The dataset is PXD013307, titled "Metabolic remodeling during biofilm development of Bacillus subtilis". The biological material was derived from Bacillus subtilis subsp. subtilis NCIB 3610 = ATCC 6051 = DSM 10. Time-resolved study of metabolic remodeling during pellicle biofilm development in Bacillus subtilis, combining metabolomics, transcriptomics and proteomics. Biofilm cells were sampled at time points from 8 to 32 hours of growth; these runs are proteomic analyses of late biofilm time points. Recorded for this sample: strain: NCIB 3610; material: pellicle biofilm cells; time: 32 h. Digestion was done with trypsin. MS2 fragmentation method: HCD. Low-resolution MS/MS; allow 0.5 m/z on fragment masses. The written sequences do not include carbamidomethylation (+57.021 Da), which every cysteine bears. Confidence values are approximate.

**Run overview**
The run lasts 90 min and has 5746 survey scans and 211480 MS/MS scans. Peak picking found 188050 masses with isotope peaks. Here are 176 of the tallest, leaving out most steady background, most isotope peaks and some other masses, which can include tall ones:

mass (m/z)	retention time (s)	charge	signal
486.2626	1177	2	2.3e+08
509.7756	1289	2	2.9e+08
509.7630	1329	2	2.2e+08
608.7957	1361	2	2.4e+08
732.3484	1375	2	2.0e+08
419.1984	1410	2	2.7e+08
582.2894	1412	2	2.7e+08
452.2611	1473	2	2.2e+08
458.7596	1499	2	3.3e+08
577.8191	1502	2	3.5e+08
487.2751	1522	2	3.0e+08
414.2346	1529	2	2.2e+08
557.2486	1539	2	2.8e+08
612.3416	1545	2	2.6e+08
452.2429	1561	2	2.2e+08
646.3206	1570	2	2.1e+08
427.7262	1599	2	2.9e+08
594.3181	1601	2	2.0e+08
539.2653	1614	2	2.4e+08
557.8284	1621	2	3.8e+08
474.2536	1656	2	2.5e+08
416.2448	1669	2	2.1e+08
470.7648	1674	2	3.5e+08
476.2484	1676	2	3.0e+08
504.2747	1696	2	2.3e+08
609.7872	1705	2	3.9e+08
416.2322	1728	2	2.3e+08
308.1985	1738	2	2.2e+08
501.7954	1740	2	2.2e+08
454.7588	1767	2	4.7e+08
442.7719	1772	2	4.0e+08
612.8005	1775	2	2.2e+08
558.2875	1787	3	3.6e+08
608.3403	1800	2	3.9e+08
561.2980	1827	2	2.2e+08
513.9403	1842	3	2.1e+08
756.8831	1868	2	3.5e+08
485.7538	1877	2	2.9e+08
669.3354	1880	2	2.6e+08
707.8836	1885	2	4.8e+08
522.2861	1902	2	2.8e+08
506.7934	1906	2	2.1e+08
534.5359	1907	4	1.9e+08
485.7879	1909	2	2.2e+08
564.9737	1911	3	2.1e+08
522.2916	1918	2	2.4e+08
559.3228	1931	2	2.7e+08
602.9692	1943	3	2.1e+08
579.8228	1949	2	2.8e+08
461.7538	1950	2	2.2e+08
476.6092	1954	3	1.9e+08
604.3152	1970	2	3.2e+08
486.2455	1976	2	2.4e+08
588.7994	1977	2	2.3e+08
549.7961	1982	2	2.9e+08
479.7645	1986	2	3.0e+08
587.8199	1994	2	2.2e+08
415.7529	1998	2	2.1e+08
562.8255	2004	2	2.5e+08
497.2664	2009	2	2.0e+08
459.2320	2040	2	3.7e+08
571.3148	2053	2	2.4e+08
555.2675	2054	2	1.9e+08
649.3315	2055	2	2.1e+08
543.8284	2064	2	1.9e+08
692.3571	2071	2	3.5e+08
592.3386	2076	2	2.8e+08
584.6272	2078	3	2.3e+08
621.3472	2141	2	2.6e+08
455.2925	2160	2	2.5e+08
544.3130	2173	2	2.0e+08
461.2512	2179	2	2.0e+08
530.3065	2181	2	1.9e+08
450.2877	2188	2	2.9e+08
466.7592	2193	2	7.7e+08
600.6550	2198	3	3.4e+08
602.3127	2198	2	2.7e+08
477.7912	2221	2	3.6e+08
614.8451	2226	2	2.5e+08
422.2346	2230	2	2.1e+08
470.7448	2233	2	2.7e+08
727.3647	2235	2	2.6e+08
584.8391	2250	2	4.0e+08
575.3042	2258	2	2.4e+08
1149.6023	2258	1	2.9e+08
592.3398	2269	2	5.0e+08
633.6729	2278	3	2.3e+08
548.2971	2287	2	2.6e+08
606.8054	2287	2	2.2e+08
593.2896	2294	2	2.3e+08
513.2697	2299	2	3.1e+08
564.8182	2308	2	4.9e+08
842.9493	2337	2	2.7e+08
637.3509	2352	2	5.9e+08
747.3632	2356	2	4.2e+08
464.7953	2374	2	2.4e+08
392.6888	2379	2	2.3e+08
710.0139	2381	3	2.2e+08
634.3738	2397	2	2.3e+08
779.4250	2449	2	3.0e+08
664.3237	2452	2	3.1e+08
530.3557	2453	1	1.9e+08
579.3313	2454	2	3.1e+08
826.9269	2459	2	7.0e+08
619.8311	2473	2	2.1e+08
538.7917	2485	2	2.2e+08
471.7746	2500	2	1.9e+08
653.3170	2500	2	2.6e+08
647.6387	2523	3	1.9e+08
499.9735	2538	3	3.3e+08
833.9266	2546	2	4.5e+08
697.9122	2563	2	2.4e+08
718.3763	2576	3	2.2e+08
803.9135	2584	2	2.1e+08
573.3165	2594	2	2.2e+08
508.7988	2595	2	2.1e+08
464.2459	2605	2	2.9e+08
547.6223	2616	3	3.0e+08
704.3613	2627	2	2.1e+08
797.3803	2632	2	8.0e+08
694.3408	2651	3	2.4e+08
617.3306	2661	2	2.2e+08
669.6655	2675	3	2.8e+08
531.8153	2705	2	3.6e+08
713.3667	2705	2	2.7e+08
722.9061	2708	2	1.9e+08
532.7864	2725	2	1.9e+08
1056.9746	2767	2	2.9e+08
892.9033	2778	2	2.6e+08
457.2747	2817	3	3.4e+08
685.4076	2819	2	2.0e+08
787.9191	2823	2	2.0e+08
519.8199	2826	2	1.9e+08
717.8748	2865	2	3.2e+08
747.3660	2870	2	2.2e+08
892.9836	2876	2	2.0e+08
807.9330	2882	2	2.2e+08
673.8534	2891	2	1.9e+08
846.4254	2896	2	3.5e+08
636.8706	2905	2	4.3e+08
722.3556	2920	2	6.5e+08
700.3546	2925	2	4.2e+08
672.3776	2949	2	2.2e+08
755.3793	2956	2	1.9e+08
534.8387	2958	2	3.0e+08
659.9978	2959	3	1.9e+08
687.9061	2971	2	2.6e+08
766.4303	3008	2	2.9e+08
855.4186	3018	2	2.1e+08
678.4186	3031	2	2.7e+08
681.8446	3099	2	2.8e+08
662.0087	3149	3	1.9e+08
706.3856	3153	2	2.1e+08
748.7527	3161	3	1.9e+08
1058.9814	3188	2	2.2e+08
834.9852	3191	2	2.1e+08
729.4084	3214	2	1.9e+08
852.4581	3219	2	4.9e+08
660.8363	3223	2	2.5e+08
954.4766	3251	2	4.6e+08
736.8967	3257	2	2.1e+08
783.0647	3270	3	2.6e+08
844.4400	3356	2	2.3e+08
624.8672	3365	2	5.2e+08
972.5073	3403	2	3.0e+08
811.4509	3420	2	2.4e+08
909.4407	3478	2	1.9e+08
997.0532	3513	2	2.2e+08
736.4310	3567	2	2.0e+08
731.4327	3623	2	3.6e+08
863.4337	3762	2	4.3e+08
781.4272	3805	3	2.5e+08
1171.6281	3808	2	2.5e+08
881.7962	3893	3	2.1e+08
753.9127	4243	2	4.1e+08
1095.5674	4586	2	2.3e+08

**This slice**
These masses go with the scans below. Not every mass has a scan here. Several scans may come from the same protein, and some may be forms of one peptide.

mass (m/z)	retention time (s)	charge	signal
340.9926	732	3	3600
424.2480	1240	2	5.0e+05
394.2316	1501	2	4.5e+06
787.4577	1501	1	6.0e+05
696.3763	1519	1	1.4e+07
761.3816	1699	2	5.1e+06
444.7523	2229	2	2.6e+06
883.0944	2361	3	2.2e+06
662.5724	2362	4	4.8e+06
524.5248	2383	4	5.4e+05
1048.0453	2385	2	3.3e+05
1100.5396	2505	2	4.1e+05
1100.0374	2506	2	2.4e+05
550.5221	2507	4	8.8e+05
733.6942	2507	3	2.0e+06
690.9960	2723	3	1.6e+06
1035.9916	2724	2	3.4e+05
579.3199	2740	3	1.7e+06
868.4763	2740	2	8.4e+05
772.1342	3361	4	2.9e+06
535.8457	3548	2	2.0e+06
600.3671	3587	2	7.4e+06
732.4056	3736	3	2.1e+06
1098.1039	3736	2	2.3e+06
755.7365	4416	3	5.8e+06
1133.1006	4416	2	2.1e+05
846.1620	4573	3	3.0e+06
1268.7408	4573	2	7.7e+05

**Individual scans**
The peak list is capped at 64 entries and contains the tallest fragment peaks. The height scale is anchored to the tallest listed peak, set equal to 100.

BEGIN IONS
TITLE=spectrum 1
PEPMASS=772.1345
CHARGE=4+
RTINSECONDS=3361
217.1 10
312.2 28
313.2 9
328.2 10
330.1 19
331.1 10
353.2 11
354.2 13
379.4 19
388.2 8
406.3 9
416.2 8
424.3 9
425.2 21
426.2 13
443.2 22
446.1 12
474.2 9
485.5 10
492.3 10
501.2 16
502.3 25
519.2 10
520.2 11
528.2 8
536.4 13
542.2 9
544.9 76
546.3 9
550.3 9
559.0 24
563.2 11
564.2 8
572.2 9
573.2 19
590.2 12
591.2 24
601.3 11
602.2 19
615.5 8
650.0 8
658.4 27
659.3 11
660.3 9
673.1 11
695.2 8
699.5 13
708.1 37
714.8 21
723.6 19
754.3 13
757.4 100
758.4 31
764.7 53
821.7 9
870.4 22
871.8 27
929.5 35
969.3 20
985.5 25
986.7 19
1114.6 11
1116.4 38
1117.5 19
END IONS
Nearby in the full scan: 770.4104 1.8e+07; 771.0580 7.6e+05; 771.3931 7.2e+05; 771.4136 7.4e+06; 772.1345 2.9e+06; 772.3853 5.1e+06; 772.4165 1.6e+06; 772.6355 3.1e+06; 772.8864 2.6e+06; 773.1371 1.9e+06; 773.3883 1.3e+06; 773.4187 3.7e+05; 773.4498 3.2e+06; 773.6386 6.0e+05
Peptide candidates:
1. ALNQHMGCGFIDTILVNSEDIPDEIKR [99%]
What each peak is:
379.4,y6²⁺
416.2,y3
528.2,y4-NH3
601.3,y10²⁺
615.5,b11²⁺
658.4,y11²⁺
660.3,y5
695.2,b6
708.1,y12²⁺
757.4,y6
758.4,y6 isotope
764.7,y13²⁺
870.4,y7
929.5,y16²⁺
969.3,b9
985.5,y8
1114.6,y9
1116.4,b10
1117.5,b10 isotope

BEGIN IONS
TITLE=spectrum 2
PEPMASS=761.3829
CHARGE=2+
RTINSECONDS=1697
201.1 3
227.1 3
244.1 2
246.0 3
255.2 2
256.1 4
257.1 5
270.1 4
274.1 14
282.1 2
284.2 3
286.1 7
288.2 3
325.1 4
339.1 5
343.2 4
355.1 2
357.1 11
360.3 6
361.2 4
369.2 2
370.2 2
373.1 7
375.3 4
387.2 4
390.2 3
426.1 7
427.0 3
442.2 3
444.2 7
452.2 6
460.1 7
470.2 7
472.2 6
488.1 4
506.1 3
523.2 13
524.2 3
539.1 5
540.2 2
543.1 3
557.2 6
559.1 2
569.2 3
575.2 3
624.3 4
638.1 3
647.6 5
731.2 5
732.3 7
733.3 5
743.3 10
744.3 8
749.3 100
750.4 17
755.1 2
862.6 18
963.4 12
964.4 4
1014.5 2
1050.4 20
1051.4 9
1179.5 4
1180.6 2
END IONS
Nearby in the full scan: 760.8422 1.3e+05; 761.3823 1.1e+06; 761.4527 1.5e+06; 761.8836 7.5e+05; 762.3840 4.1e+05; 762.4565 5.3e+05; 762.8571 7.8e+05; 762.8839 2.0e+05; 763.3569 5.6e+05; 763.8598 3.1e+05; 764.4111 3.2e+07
Peptide candidates:
1. VVSGESTIPEYGQR [99%]
What each peak is:
325.1,b4-H2O
360.3,y3
444.2,a5
472.2,b5
523.2,y4
524.2,y4 isotope
732.3,y6-NH3
749.3,y6
750.4,y6 isotope
862.6,y7
963.4,y8
964.4,y8 isotope
1050.4,y9
1051.4,y9 isotope
1179.5,y10
1180.6,y10 isotope

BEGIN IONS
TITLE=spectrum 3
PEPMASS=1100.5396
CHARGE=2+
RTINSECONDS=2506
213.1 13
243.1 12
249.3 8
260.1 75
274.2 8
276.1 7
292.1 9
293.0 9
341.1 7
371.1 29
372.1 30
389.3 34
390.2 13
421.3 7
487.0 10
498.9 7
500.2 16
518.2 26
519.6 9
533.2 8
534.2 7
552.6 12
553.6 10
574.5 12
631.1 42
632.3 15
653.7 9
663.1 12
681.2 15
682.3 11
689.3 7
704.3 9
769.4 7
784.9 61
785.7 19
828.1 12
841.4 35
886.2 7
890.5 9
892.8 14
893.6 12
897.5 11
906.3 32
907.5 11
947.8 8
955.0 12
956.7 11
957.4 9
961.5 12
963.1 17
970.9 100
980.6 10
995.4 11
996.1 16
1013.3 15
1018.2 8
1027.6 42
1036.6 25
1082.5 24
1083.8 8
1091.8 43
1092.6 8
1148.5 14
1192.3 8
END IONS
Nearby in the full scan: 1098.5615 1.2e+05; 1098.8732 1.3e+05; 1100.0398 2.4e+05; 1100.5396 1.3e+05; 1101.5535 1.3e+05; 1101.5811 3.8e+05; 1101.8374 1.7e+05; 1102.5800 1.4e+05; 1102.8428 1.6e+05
Peptide candidates:
1. KYEMESARPVDFDIEELK as its M+1 isotope [99%]
What each peak is:
243.1,y2-NH3
260.1,y2
274.2,b2-H2O
292.1,b2
371.1,y3-H2O
372.1,y3-NH3
389.3,y3
421.3,b3
500.2,y4-H2O
518.2,y4
631.1,y5
663.1,b5-H2O
681.2,b5
784.9,b13²⁺
841.4,b14²⁺
906.3,b15²⁺
995.4,b8

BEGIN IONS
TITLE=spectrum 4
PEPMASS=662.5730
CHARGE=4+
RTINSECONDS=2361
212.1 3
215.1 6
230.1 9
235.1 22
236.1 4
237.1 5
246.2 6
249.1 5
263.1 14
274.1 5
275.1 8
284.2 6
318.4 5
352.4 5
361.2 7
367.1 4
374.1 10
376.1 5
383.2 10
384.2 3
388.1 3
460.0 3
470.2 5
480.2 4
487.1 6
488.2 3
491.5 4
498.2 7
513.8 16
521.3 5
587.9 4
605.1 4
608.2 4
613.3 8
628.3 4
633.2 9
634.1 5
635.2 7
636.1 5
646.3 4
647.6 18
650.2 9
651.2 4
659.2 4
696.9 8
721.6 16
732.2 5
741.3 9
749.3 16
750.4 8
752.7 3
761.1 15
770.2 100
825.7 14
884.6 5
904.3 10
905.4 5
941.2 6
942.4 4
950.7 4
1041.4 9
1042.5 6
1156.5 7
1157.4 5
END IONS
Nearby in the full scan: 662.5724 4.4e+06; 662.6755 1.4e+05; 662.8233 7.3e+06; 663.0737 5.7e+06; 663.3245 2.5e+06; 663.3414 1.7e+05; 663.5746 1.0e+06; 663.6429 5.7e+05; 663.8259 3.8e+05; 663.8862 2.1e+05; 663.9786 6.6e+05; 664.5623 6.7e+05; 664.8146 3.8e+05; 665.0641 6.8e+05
Peptide candidates:
1. VYICNVMTQPGETLHYTAADHVK [99%]
What each peak is:
235.1,a2
246.2,y2
263.1,b2
376.1,b3
383.2,y3
384.2,y3 isotope
480.2,y4-H2O
498.2,y4
513.8,y14³⁺
628.3,y11²⁺
633.2,b5-NH3
650.2,b5
651.2,b5 isotope
696.9,b12²⁺
721.6,y13²⁺
741.3,y7
749.3,b6
750.4,b6 isotope
770.2,y14²⁺
904.3,y8
905.4,y8 isotope
1041.4,y9
1042.5,y9 isotope

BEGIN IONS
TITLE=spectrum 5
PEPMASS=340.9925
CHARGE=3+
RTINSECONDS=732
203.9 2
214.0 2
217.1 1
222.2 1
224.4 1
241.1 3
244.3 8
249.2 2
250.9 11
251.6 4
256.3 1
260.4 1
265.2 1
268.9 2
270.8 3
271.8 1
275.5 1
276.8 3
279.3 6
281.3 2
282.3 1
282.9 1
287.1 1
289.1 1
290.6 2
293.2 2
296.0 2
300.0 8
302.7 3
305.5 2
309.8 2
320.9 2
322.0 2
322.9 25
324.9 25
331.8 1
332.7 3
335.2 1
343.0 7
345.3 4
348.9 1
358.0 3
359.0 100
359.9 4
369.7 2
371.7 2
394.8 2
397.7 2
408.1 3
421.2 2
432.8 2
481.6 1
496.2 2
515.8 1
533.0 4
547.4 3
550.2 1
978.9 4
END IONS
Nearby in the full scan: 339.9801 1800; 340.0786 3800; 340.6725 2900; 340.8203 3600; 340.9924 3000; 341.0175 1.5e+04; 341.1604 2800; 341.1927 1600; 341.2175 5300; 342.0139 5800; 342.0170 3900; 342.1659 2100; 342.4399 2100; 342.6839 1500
Peptide candidates: unidentified

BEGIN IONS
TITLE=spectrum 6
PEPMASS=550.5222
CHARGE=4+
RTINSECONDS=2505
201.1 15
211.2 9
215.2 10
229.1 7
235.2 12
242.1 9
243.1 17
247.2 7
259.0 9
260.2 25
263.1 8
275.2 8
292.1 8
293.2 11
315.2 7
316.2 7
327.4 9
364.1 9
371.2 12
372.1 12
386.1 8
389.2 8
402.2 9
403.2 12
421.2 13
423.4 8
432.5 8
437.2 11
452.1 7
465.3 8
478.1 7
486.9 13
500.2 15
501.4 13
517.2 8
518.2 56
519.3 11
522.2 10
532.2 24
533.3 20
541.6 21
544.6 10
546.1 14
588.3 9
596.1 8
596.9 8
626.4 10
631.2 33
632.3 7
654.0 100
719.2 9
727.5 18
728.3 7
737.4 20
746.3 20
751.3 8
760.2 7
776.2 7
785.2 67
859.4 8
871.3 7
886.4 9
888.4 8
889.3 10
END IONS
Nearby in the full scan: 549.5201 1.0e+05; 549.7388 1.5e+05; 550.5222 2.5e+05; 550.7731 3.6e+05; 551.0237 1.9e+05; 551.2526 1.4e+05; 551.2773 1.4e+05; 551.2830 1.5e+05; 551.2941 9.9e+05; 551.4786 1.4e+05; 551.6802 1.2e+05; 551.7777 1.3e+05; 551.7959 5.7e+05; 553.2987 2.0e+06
Peptide candidates:
1. KYEMESARPVDFDIEELK [99%]
What each peak is:
211.2,b3²⁺
242.1,y2-H2O
243.1,y2-NH3
260.2,y2
275.2,b2-NH3
292.1,b2
316.2,y5²⁺
389.2,y3
403.2,b3-H2O
421.2,b3
500.2,y4-H2O
518.2,y4
519.3,y4 isotope
631.2,y5
632.3,y5 isotope
654.0,b11²⁺
727.5,b12²⁺
746.3,y6
785.2,b13²⁺

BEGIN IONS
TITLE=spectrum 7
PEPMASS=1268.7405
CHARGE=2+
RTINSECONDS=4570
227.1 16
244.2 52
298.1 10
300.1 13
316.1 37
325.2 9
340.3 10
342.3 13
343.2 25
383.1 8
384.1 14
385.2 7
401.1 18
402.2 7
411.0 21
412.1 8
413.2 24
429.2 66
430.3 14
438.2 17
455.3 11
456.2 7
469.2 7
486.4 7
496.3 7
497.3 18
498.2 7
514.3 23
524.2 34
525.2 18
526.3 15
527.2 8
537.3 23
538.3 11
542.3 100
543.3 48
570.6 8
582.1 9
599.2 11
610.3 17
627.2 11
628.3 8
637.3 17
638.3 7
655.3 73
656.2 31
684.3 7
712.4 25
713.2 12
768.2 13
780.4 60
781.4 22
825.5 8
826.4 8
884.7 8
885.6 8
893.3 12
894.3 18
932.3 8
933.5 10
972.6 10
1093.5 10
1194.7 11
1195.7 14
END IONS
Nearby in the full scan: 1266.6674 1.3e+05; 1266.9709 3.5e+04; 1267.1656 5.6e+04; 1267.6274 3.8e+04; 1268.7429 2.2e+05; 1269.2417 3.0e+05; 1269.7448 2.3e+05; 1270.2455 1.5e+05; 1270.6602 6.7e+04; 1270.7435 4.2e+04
Peptide candidates:
1. EADLIIIGPGSLYTSILPNLLVPK [99%]
What each peak is:
227.1,y2-NH3
244.2,y2
298.1,b3-H2O
316.1,b3
325.2,y3-H2O
343.2,y3
401.1,a4
429.2,b4
430.3,b4 isotope
514.3,a5
524.2,b5-H2O
542.3,b5
543.3,b5 isotope
637.3,b6-H2O
655.3,b6
656.2,b6 isotope
780.4,y7
781.4,y7 isotope
825.5,b8
1194.7,y11

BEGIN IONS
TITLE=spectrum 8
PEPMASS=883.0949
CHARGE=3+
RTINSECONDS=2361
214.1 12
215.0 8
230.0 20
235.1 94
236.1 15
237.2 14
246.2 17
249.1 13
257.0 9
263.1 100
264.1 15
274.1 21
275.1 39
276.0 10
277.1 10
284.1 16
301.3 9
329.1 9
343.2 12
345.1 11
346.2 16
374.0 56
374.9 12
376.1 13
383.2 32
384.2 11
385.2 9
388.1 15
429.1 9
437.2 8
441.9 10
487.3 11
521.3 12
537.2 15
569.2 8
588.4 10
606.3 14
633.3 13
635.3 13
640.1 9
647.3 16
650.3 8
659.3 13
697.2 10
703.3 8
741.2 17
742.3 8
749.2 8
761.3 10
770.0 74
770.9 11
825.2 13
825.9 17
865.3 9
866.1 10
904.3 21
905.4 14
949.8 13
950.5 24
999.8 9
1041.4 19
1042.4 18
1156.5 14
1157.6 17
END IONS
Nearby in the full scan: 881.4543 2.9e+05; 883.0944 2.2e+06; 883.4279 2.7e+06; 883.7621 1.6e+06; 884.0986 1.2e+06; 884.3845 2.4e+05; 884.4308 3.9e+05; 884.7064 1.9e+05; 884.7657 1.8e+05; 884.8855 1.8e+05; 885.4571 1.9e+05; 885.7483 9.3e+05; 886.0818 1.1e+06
The same neutral mass as scan 4, at another charge and at about the same time. The peaks in common include scan 4's b5, b6, y2, y3, y7, y8, y9 and y14²⁺.
Peptide candidates:
1. VYICNVMTQPGETLHYTAADHVK [99%]
What each peak is:
235.1,a2
246.2,y2
263.1,b2
376.1,b3
383.2,y3
384.2,y3 isotope
521.3,y9²⁺
569.2,y5
640.1,y6
650.3,b5
741.2,y7
742.3,y7 isotope
749.2,b6
770.0,y14²⁺
904.3,y8
905.4,y8 isotope
949.8,y17²⁺
999.8,y18²⁺
1041.4,y9

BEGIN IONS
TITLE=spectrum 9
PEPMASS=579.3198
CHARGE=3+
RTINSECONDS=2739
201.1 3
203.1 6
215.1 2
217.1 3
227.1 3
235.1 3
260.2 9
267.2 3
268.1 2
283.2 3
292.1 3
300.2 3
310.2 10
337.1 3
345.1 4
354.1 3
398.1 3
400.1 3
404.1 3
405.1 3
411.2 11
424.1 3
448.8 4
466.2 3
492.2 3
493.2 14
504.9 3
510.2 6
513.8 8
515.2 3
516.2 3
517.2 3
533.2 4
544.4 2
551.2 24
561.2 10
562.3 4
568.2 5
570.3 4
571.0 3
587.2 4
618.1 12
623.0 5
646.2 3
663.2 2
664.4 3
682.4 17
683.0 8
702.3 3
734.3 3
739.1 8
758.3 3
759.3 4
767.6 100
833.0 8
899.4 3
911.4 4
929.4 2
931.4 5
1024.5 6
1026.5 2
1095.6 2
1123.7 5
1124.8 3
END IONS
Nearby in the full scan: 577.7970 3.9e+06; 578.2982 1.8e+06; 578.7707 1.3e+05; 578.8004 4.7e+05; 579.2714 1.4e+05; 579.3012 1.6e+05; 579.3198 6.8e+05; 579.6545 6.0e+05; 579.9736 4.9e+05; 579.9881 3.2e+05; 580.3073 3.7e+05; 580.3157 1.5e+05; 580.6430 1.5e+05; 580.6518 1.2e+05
Peptide candidates:
1. AMGLEVIRDQIVTYK [99%]
What each peak is:
203.1,b2
260.2,b3
310.2,y2
411.2,y3
492.2,y4-H2O
510.2,y4
618.1,y10²⁺
682.4,y11²⁺
739.1,y12²⁺
767.6,y13²⁺
833.0,y14²⁺

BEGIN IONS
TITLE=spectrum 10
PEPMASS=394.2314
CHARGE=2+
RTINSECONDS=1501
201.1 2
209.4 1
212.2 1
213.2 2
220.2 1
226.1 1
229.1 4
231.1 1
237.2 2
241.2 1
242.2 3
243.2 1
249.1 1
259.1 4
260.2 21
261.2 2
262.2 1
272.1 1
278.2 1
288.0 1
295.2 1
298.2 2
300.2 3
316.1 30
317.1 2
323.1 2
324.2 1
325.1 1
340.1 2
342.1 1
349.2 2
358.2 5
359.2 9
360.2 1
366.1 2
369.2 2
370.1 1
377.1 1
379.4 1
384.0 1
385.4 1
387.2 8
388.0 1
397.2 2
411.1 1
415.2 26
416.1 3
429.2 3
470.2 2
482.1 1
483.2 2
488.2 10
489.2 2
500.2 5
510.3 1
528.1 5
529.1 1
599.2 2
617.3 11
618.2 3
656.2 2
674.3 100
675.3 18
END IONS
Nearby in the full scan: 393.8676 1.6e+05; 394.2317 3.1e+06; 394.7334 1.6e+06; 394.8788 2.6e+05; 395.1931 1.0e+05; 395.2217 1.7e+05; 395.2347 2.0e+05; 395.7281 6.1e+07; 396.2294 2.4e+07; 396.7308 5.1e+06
Peptide candidates:
1. IGEEVIK [98%]
What each peak is:
242.2,y2-H2O
260.2,y2
300.2,b3
359.2,y3
360.2,y3 isotope
429.2,b4
470.2,y4-H2O
488.2,y4
489.2,y4 isotope
500.2,a5
528.1,b5
529.1,b5 isotope
617.3,y5
618.2,y5 isotope
656.2,y6-H2O
674.3,y6
675.3,y6 isotope

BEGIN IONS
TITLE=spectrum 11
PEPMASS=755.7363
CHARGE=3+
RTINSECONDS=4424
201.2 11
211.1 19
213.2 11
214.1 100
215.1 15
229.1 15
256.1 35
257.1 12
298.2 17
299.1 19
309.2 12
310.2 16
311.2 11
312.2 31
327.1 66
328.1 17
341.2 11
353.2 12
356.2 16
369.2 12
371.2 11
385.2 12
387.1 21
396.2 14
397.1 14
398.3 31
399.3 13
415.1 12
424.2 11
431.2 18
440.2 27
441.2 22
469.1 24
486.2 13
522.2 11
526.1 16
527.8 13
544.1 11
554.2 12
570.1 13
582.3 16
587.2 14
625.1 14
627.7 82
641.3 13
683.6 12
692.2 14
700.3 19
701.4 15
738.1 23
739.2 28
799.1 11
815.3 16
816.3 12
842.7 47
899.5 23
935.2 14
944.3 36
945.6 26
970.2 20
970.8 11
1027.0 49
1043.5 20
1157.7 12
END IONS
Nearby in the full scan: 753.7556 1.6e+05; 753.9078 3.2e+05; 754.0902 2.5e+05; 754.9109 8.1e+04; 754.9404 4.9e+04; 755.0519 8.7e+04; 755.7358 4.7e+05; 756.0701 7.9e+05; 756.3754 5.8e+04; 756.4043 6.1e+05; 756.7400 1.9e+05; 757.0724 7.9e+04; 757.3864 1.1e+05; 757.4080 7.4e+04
Peptide candidates:
1. NVLAALSDVEPLVEDLFQHR [99%]
What each peak is:
214.1,b2
299.1,a3
309.2,b3-H2O
310.2,b3-NH3
312.2,y2
327.1,b3
398.3,b4
440.2,y3
469.1,b5
582.3,b6
587.2,y4
627.7,y10²⁺
692.2,y11²⁺
700.3,y5
799.1,y13²⁺
815.3,y6
842.7,y14²⁺
944.3,y7
970.2,y17²⁺
1027.0,y18²⁺
1043.5,y8

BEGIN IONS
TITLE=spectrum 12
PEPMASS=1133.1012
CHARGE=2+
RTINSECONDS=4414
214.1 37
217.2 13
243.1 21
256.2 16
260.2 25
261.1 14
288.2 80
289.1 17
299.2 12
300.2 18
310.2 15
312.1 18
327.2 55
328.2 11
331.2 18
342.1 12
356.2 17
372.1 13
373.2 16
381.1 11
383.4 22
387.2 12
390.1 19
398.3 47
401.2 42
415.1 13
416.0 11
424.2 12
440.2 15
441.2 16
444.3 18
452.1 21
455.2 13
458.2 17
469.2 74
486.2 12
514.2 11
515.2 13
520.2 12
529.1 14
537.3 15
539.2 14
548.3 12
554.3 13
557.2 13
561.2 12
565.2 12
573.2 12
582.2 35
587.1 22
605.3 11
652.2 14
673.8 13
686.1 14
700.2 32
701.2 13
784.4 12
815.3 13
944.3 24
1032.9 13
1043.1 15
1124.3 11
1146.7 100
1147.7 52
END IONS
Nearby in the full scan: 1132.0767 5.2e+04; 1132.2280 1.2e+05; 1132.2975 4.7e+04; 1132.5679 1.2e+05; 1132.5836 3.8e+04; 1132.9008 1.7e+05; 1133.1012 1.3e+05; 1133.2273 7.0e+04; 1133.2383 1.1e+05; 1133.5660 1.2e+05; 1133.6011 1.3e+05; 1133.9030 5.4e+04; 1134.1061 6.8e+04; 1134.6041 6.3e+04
Same neutral mass as scan 11, in a different charge state and at about the same time. Recurring here: that scan's b5, b6, y2, y3, y4, y5, y6 and y7.
Peptide candidates:
1. NVLAALSDVEPLVEDLFQHR [99%]
What each peak is:
214.1,b2
299.2,a3
310.2,b3-NH3
312.1,y2
327.2,b3
381.1,b4-NH3
398.3,b4
440.2,y3
441.2,a5
452.1,b5-NH3
469.2,b5
554.3,a6
565.2,b6-NH3
582.2,b6
587.1,y4
652.2,b7-NH3
700.2,y5
701.2,y5 isotope
784.4,b8
815.3,y6
944.3,y7
1124.3,p-H2O²⁺

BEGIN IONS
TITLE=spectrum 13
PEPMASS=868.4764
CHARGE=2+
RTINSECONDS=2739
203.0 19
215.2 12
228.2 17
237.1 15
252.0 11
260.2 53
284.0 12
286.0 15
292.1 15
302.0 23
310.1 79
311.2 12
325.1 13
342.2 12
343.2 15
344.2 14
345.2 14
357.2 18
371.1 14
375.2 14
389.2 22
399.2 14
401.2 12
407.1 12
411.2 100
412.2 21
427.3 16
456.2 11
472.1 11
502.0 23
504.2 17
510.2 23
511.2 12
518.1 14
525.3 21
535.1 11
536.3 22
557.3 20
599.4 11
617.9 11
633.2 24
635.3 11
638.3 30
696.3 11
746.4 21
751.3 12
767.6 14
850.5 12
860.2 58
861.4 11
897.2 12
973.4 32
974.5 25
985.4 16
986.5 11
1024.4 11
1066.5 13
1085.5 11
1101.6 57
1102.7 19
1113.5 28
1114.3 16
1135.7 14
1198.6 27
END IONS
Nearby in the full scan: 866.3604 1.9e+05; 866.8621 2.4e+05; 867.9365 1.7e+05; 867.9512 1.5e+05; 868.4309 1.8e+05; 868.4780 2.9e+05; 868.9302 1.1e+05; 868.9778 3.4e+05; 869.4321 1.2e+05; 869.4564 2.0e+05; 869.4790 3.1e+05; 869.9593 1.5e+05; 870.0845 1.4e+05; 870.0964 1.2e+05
The same neutral mass as scan 9, at another charge and at about the same time. The peaks in common include that scan's b2, b3, y2, y3, y4, y10²⁺ and y13²⁺.
Peptide candidates:
1. AMGLEVIRDQIVTYK [99%]
What each peak is:
203.0,b2
260.2,b3
292.1,y2-H2O
310.1,y2
345.2,a4
411.2,y3
412.2,y3 isotope
510.2,y4
617.9,y10²⁺
696.3,b7-H2O
751.3,y6
767.6,y13²⁺
860.2,p-NH3²⁺
985.4,b9
986.5,b9 isotope
1113.5,b10
1135.7,y9
1198.6,a11

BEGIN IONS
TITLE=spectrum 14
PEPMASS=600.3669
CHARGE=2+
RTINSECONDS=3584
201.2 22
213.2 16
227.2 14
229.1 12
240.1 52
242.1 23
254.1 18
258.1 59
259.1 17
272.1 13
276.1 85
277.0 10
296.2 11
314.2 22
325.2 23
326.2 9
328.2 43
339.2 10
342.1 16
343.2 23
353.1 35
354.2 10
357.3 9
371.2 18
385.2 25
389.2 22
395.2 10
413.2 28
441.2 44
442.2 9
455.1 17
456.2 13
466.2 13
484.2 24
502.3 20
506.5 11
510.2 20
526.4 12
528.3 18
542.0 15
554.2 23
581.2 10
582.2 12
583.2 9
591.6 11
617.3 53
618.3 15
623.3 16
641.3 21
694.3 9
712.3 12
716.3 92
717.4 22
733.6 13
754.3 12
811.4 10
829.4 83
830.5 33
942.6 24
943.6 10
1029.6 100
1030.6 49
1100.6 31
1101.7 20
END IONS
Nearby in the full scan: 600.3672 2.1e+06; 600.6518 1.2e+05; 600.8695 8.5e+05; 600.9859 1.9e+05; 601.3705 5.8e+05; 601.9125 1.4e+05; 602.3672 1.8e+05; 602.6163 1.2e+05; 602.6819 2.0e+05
Peptide candidates:
1. VASLLVDLLKE [99%]
What each peak is:
240.1,b3-H2O
258.1,b3
276.1,y2
343.2,a4
353.1,b4-H2O
354.2,b4-H2O isotope
371.2,b4
389.2,y3
466.2,b5-H2O
484.2,b5
502.3,y4
617.3,y5
618.3,y5 isotope
716.3,y6
717.4,y6 isotope
811.4,b8
829.4,y7
830.5,y7 isotope
942.6,y8
943.6,y8 isotope
1029.6,y9
1030.6,y9 isotope
1100.6,y10
1101.7,y10 isotope

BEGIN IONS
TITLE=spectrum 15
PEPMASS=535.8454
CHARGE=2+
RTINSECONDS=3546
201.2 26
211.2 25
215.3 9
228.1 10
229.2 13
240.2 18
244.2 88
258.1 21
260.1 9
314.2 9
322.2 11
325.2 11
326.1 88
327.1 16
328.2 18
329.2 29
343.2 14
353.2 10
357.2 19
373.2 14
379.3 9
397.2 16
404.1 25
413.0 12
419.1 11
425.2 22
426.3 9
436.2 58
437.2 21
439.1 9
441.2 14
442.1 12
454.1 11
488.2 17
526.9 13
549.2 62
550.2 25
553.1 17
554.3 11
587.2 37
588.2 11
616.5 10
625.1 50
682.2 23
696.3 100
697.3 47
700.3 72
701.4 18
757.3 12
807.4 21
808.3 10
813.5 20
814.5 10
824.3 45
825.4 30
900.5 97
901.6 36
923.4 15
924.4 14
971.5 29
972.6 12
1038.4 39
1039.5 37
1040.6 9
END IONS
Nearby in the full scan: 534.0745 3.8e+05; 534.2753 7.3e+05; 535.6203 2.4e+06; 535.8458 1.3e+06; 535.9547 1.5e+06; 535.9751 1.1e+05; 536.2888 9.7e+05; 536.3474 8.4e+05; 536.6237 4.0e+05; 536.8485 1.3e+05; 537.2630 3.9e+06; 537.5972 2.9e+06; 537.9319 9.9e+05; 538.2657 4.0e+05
Relative to scan 14, the neutral mass is about 129.04 Da lighter. Shared peaks include scan 14's b3. Moved by the same mass: that scan's y3 to 260.1 (y2 here), y4 to 373.2 (y3 here), y5 to 488.2 (y4 here), y6 to 587.2 (y5 here), y7 to 700.3 (y6 here).
Peptide candidates:
1. VASLLVDLLK [99%]
What each peak is:
258.1,b3
260.1,y2
343.2,a4
373.2,y3
488.2,y4
526.9,p-H2O²⁺
587.2,y5
588.2,y5 isotope
700.3,y6
701.4,y6 isotope
813.5,y7
814.5,y7 isotope
900.5,y8
901.6,y8 isotope
971.5,y9
972.6,y9 isotope

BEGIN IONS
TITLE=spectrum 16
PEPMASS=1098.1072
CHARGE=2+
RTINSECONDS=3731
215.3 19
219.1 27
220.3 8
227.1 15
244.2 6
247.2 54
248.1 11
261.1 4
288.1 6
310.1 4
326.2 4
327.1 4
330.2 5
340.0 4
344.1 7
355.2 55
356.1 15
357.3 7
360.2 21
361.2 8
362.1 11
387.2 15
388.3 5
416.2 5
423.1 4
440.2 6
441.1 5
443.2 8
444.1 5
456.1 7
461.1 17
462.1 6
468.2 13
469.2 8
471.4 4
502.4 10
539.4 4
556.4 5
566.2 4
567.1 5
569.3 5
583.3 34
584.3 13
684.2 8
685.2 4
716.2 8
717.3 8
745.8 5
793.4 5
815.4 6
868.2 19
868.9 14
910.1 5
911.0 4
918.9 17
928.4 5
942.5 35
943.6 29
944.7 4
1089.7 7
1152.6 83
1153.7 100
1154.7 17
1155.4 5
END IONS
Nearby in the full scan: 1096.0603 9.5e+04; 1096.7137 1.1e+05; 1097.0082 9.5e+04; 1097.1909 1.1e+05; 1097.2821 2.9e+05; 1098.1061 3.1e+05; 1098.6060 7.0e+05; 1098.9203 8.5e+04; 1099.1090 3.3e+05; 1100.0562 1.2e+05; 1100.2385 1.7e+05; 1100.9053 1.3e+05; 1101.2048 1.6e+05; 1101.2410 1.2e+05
Peptide candidates:
1. VFLTPEQIDPLPETIDVIR [99%]
What each peak is:
219.1,a2
247.2,b2
288.1,y2
360.2,b3
387.2,y3
388.3,y3 isotope
443.2,b4-H2O
461.1,b4
462.1,b4 isotope
502.4,y4
716.2,y6
815.4,b7
868.2,y15²⁺
918.9,y16²⁺
928.4,b8
942.5,y8
1152.6,y10

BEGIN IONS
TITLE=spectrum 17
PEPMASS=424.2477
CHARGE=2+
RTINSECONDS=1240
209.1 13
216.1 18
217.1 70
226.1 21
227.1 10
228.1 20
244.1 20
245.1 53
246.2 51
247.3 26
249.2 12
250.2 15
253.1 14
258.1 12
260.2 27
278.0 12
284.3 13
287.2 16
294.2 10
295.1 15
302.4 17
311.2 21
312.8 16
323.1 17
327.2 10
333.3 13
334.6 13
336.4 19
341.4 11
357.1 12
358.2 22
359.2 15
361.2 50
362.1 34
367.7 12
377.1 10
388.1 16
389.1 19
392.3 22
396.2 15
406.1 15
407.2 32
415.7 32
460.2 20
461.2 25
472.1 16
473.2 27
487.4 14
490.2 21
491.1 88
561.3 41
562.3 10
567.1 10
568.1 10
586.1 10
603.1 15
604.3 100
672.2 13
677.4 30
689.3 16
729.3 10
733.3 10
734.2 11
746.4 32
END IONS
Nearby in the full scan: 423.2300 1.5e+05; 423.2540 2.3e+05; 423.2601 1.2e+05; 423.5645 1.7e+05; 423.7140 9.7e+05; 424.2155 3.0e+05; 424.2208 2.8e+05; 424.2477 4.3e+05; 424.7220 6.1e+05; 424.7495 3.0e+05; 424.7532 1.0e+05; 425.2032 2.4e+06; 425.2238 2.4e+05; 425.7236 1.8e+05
Peptide candidates:
1. TGQTVTLK [99%]
What each peak is:
260.2,y2
287.2,b3
361.2,y3
388.1,b4
415.7,p-H2O²⁺
460.2,y4
561.3,y5
562.3,y5 isotope
689.3,y6
729.3,y7-NH3
746.4,y7

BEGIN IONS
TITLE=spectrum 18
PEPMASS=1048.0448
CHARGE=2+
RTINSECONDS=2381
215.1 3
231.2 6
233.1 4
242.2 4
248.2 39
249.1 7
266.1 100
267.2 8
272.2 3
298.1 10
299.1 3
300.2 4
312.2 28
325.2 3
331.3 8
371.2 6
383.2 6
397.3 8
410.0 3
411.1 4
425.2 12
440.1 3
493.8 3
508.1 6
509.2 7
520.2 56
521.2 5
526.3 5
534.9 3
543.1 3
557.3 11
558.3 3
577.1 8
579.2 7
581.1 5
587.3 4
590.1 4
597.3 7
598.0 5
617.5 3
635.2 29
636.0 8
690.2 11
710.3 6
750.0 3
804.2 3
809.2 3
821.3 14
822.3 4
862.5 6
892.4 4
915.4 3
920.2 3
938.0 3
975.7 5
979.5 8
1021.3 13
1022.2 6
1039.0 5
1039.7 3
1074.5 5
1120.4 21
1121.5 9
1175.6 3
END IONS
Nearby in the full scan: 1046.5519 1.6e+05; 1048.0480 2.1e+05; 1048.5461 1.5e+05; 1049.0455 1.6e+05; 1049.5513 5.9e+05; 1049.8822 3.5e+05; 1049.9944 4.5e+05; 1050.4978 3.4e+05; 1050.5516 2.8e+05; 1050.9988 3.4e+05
Peptide candidates:
1. HKPVDITAIVTVADDGGSSGR [99%]
What each peak is:
248.2,b2-H2O
266.1,b2
520.2,y6
521.2,y6 isotope
577.1,b5
635.2,y7
636.0,y7 isotope
690.2,b6
804.2,y9-NH3
821.3,y9
822.3,y9 isotope
862.5,b8
920.2,y10
1021.3,y11
1022.2,y11 isotope
1074.5,b10
1120.4,y12
1121.5,y12 isotope
1175.6,b11

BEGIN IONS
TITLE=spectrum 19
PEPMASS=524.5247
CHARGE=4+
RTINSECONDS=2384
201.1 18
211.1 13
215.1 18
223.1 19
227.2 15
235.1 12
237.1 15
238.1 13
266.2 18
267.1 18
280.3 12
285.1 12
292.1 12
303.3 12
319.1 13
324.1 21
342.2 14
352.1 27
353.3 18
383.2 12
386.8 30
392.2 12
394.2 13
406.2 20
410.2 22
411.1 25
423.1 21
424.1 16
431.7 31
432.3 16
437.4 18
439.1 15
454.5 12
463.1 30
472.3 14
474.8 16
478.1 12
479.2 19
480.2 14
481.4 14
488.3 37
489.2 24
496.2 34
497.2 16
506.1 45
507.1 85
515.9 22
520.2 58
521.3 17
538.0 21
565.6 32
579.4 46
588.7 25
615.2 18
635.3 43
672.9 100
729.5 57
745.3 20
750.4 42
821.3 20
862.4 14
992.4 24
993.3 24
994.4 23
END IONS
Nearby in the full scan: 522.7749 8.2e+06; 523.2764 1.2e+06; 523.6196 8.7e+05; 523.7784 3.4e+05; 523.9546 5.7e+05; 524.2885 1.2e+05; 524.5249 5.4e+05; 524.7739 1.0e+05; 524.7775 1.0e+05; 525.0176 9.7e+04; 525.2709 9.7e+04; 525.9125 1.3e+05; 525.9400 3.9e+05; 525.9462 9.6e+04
The same neutral mass as scan 18, at another charge and at about the same time. Shared peaks include scan 18's b2, b8, y6, y7 and y9.
Peptide candidates:
1. HKPVDITAIVTVADDGGSSGR [99%]
What each peak is:
215.1,y2-NH3
266.2,b2
319.1,y3
406.2,y4
431.7,b8²⁺
463.1,y5
488.3,b9²⁺
520.2,y6
521.3,y6 isotope
538.0,b10²⁺
579.4,b11-H2O²⁺
635.3,y7
750.4,y8
821.3,y9
862.4,b8

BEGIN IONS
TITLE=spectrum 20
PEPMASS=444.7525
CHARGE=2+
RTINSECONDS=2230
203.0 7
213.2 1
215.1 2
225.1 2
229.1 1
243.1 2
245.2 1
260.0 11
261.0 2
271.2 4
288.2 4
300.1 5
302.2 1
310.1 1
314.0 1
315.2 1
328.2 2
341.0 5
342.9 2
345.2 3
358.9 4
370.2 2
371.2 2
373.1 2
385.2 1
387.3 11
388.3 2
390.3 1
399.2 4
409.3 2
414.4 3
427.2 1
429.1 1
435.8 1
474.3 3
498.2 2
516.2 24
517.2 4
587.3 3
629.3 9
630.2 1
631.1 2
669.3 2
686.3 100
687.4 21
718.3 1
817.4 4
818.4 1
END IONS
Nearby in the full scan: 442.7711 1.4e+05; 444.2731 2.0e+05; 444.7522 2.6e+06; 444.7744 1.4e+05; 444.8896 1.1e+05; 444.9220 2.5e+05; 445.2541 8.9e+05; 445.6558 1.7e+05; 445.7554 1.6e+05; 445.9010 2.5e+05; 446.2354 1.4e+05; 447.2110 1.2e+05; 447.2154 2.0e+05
Against scan 9, this peptide measures about 847.45 Da lighter. Shared peaks include that scan's b2 and b3. Shifted by that mass, divided by the ion's charge: that scan's y14²⁺ to 409.3 (y7²⁺ here).
Peptide candidates:
1. AMGLEVIR [99%]
What each peak is:
203.0,b2
260.0,b3
271.2,y2-NH3
288.2,y2
345.2,a4
387.3,y3
388.3,y3 isotope
409.3,y7²⁺
516.2,y4
517.2,y4 isotope
629.3,y5
630.2,y5 isotope
686.3,y6
687.4,y6 isotope
817.4,y7
818.4,y7 isotope

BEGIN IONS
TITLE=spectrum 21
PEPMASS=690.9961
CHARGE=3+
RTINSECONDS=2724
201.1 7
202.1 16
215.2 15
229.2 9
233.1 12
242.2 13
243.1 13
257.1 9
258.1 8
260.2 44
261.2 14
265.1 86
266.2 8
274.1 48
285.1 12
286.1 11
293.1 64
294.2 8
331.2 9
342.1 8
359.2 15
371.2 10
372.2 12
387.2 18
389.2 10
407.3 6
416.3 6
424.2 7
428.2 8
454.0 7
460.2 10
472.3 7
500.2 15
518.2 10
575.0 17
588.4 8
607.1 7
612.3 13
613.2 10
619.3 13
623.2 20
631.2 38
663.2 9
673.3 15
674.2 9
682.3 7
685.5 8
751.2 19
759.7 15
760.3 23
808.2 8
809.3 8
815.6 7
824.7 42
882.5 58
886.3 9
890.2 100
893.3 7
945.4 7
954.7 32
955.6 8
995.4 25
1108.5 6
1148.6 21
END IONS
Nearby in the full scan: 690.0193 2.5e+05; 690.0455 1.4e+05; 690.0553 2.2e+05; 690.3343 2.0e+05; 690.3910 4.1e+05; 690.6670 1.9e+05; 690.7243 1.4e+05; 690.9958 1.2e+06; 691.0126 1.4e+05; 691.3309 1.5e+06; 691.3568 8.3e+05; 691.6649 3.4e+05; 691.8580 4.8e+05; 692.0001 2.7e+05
Relative to scan 6, this peptide measures about 128.09 Da lighter. The peaks in common include scan 6's y2, y3, y4 and y5. Moved by the same mass, divided by the ion's charge: scan 6's b3 to 293.1 (b2 here), b12²⁺ to 663.2 (b11²⁺ here).
Peptide candidates:
1. YEMESARPVDFDIEELK [99%]
What each peak is:
242.2,y2-H2O
260.2,y2
265.1,a2
293.1,b2
371.2,y3-H2O
372.2,y3-NH3
389.2,y3
424.2,b3
500.2,y4-H2O
518.2,y4
631.2,y5
663.2,b11²⁺
760.3,y13²⁺
815.6,y14-H2O²⁺
824.7,y14²⁺
890.2,y15²⁺
893.3,y7
945.4,y16-H2O²⁺
954.7,y16²⁺

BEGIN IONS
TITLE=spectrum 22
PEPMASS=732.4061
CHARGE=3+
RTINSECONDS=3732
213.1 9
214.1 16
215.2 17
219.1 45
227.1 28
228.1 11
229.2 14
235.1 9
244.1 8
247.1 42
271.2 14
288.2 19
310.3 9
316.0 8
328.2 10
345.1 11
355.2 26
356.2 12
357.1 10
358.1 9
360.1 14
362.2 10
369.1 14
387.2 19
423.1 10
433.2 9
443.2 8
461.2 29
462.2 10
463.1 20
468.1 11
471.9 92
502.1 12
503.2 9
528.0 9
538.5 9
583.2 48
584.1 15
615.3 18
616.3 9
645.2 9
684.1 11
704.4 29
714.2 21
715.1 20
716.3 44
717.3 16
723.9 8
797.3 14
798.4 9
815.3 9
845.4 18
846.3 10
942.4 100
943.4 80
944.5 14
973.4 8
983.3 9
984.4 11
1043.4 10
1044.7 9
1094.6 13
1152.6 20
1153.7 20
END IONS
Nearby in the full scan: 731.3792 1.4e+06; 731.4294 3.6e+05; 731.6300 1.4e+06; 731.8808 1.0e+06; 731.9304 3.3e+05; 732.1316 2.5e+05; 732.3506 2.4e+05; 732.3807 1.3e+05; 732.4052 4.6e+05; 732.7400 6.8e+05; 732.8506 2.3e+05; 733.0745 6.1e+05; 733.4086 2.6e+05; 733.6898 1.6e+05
The same neutral mass as scan 16, in a different charge state and at about the same time. The peaks in common include that scan's b3, b4, y2, y3, y4, y6, y8 and y10.
Peptide candidates:
1. VFLTPEQIDPLPETIDVIR [99%]
What each peak is:
219.1,a2
247.1,b2
271.2,y2-NH3
288.2,y2
360.1,b3
387.2,y3
423.1,y7²⁺
433.2,a4
443.2,b4-H2O
461.2,b4
462.2,b4 isotope
471.9,y8²⁺
502.1,y4
615.3,y5
616.3,y5 isotope
716.3,y6
717.3,y6 isotope
845.4,y7
846.3,y7 isotope
942.4,y8
1043.4,b9
1152.6,y10

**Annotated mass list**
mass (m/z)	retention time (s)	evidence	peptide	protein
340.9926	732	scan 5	unknown	-
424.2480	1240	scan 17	TGQTVTLK	whiA
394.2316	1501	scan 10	IGEEVIK	mgfK
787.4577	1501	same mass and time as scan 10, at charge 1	IGEEVIK	mgfK
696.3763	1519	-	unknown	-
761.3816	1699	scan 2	VVSGESTIPEYGQR	mgfK
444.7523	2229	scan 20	AMGLEVIR	mgfK
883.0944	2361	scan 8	VYICNVMTQPGETLHYTAADHVK	mgfK
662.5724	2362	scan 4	VYICNVMTQPGETLHYTAADHVK	mgfK
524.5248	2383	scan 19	HKPVDITAIVTVADDGGSSGR	mgfK
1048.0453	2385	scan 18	HKPVDITAIVTVADDGGSSGR	mgfK
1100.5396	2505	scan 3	KYEMESARPVDFDIEELK as its M+1 isotope	mgfK
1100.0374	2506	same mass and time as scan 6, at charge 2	KYEMESARPVDFDIEELK	mgfK
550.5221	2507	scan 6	KYEMESARPVDFDIEELK	mgfK
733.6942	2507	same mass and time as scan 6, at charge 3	KYEMESARPVDFDIEELK	mgfK
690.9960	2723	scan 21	YEMESARPVDFDIEELK	mgfK
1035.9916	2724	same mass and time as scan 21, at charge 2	YEMESARPVDFDIEELK	mgfK
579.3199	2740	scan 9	AMGLEVIRDQIVTYK	mgfK
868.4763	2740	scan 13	AMGLEVIRDQIVTYK	mgfK
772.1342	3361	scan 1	ALNQHMGCGFIDTILVNSEDIPDEIKR	mgfK
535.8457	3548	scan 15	VASLLVDLLK	mgfK
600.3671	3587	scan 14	VASLLVDLLKE	mgfK
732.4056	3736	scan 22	VFLTPEQIDPLPETIDVIR	mgfK
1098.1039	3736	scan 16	VFLTPEQIDPLPETIDVIR	mgfK
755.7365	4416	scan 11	NVLAALSDVEPLVEDLFQHR	mgfK
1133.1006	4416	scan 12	NVLAALSDVEPLVEDLFQHR	mgfK
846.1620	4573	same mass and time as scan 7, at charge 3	EADLIIIGPGSLYTSILPNLLVPK	mgfK
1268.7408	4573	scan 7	EADLIIIGPGSLYTSILPNLLVPK	mgfK

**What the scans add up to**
- Scans 1, 2, 3, 4, 6, 7, 8, 9, 10, 11, 12, 13, 14, 15, 16, 18, 19, 20, 21 and 22: 14 peptides of Gluconeogenesis factor (mgfK, O06974). These scans cover residues 25-45, 60-79, 142-155, 159-208, 214-296 and 307-317 of its 317 residues.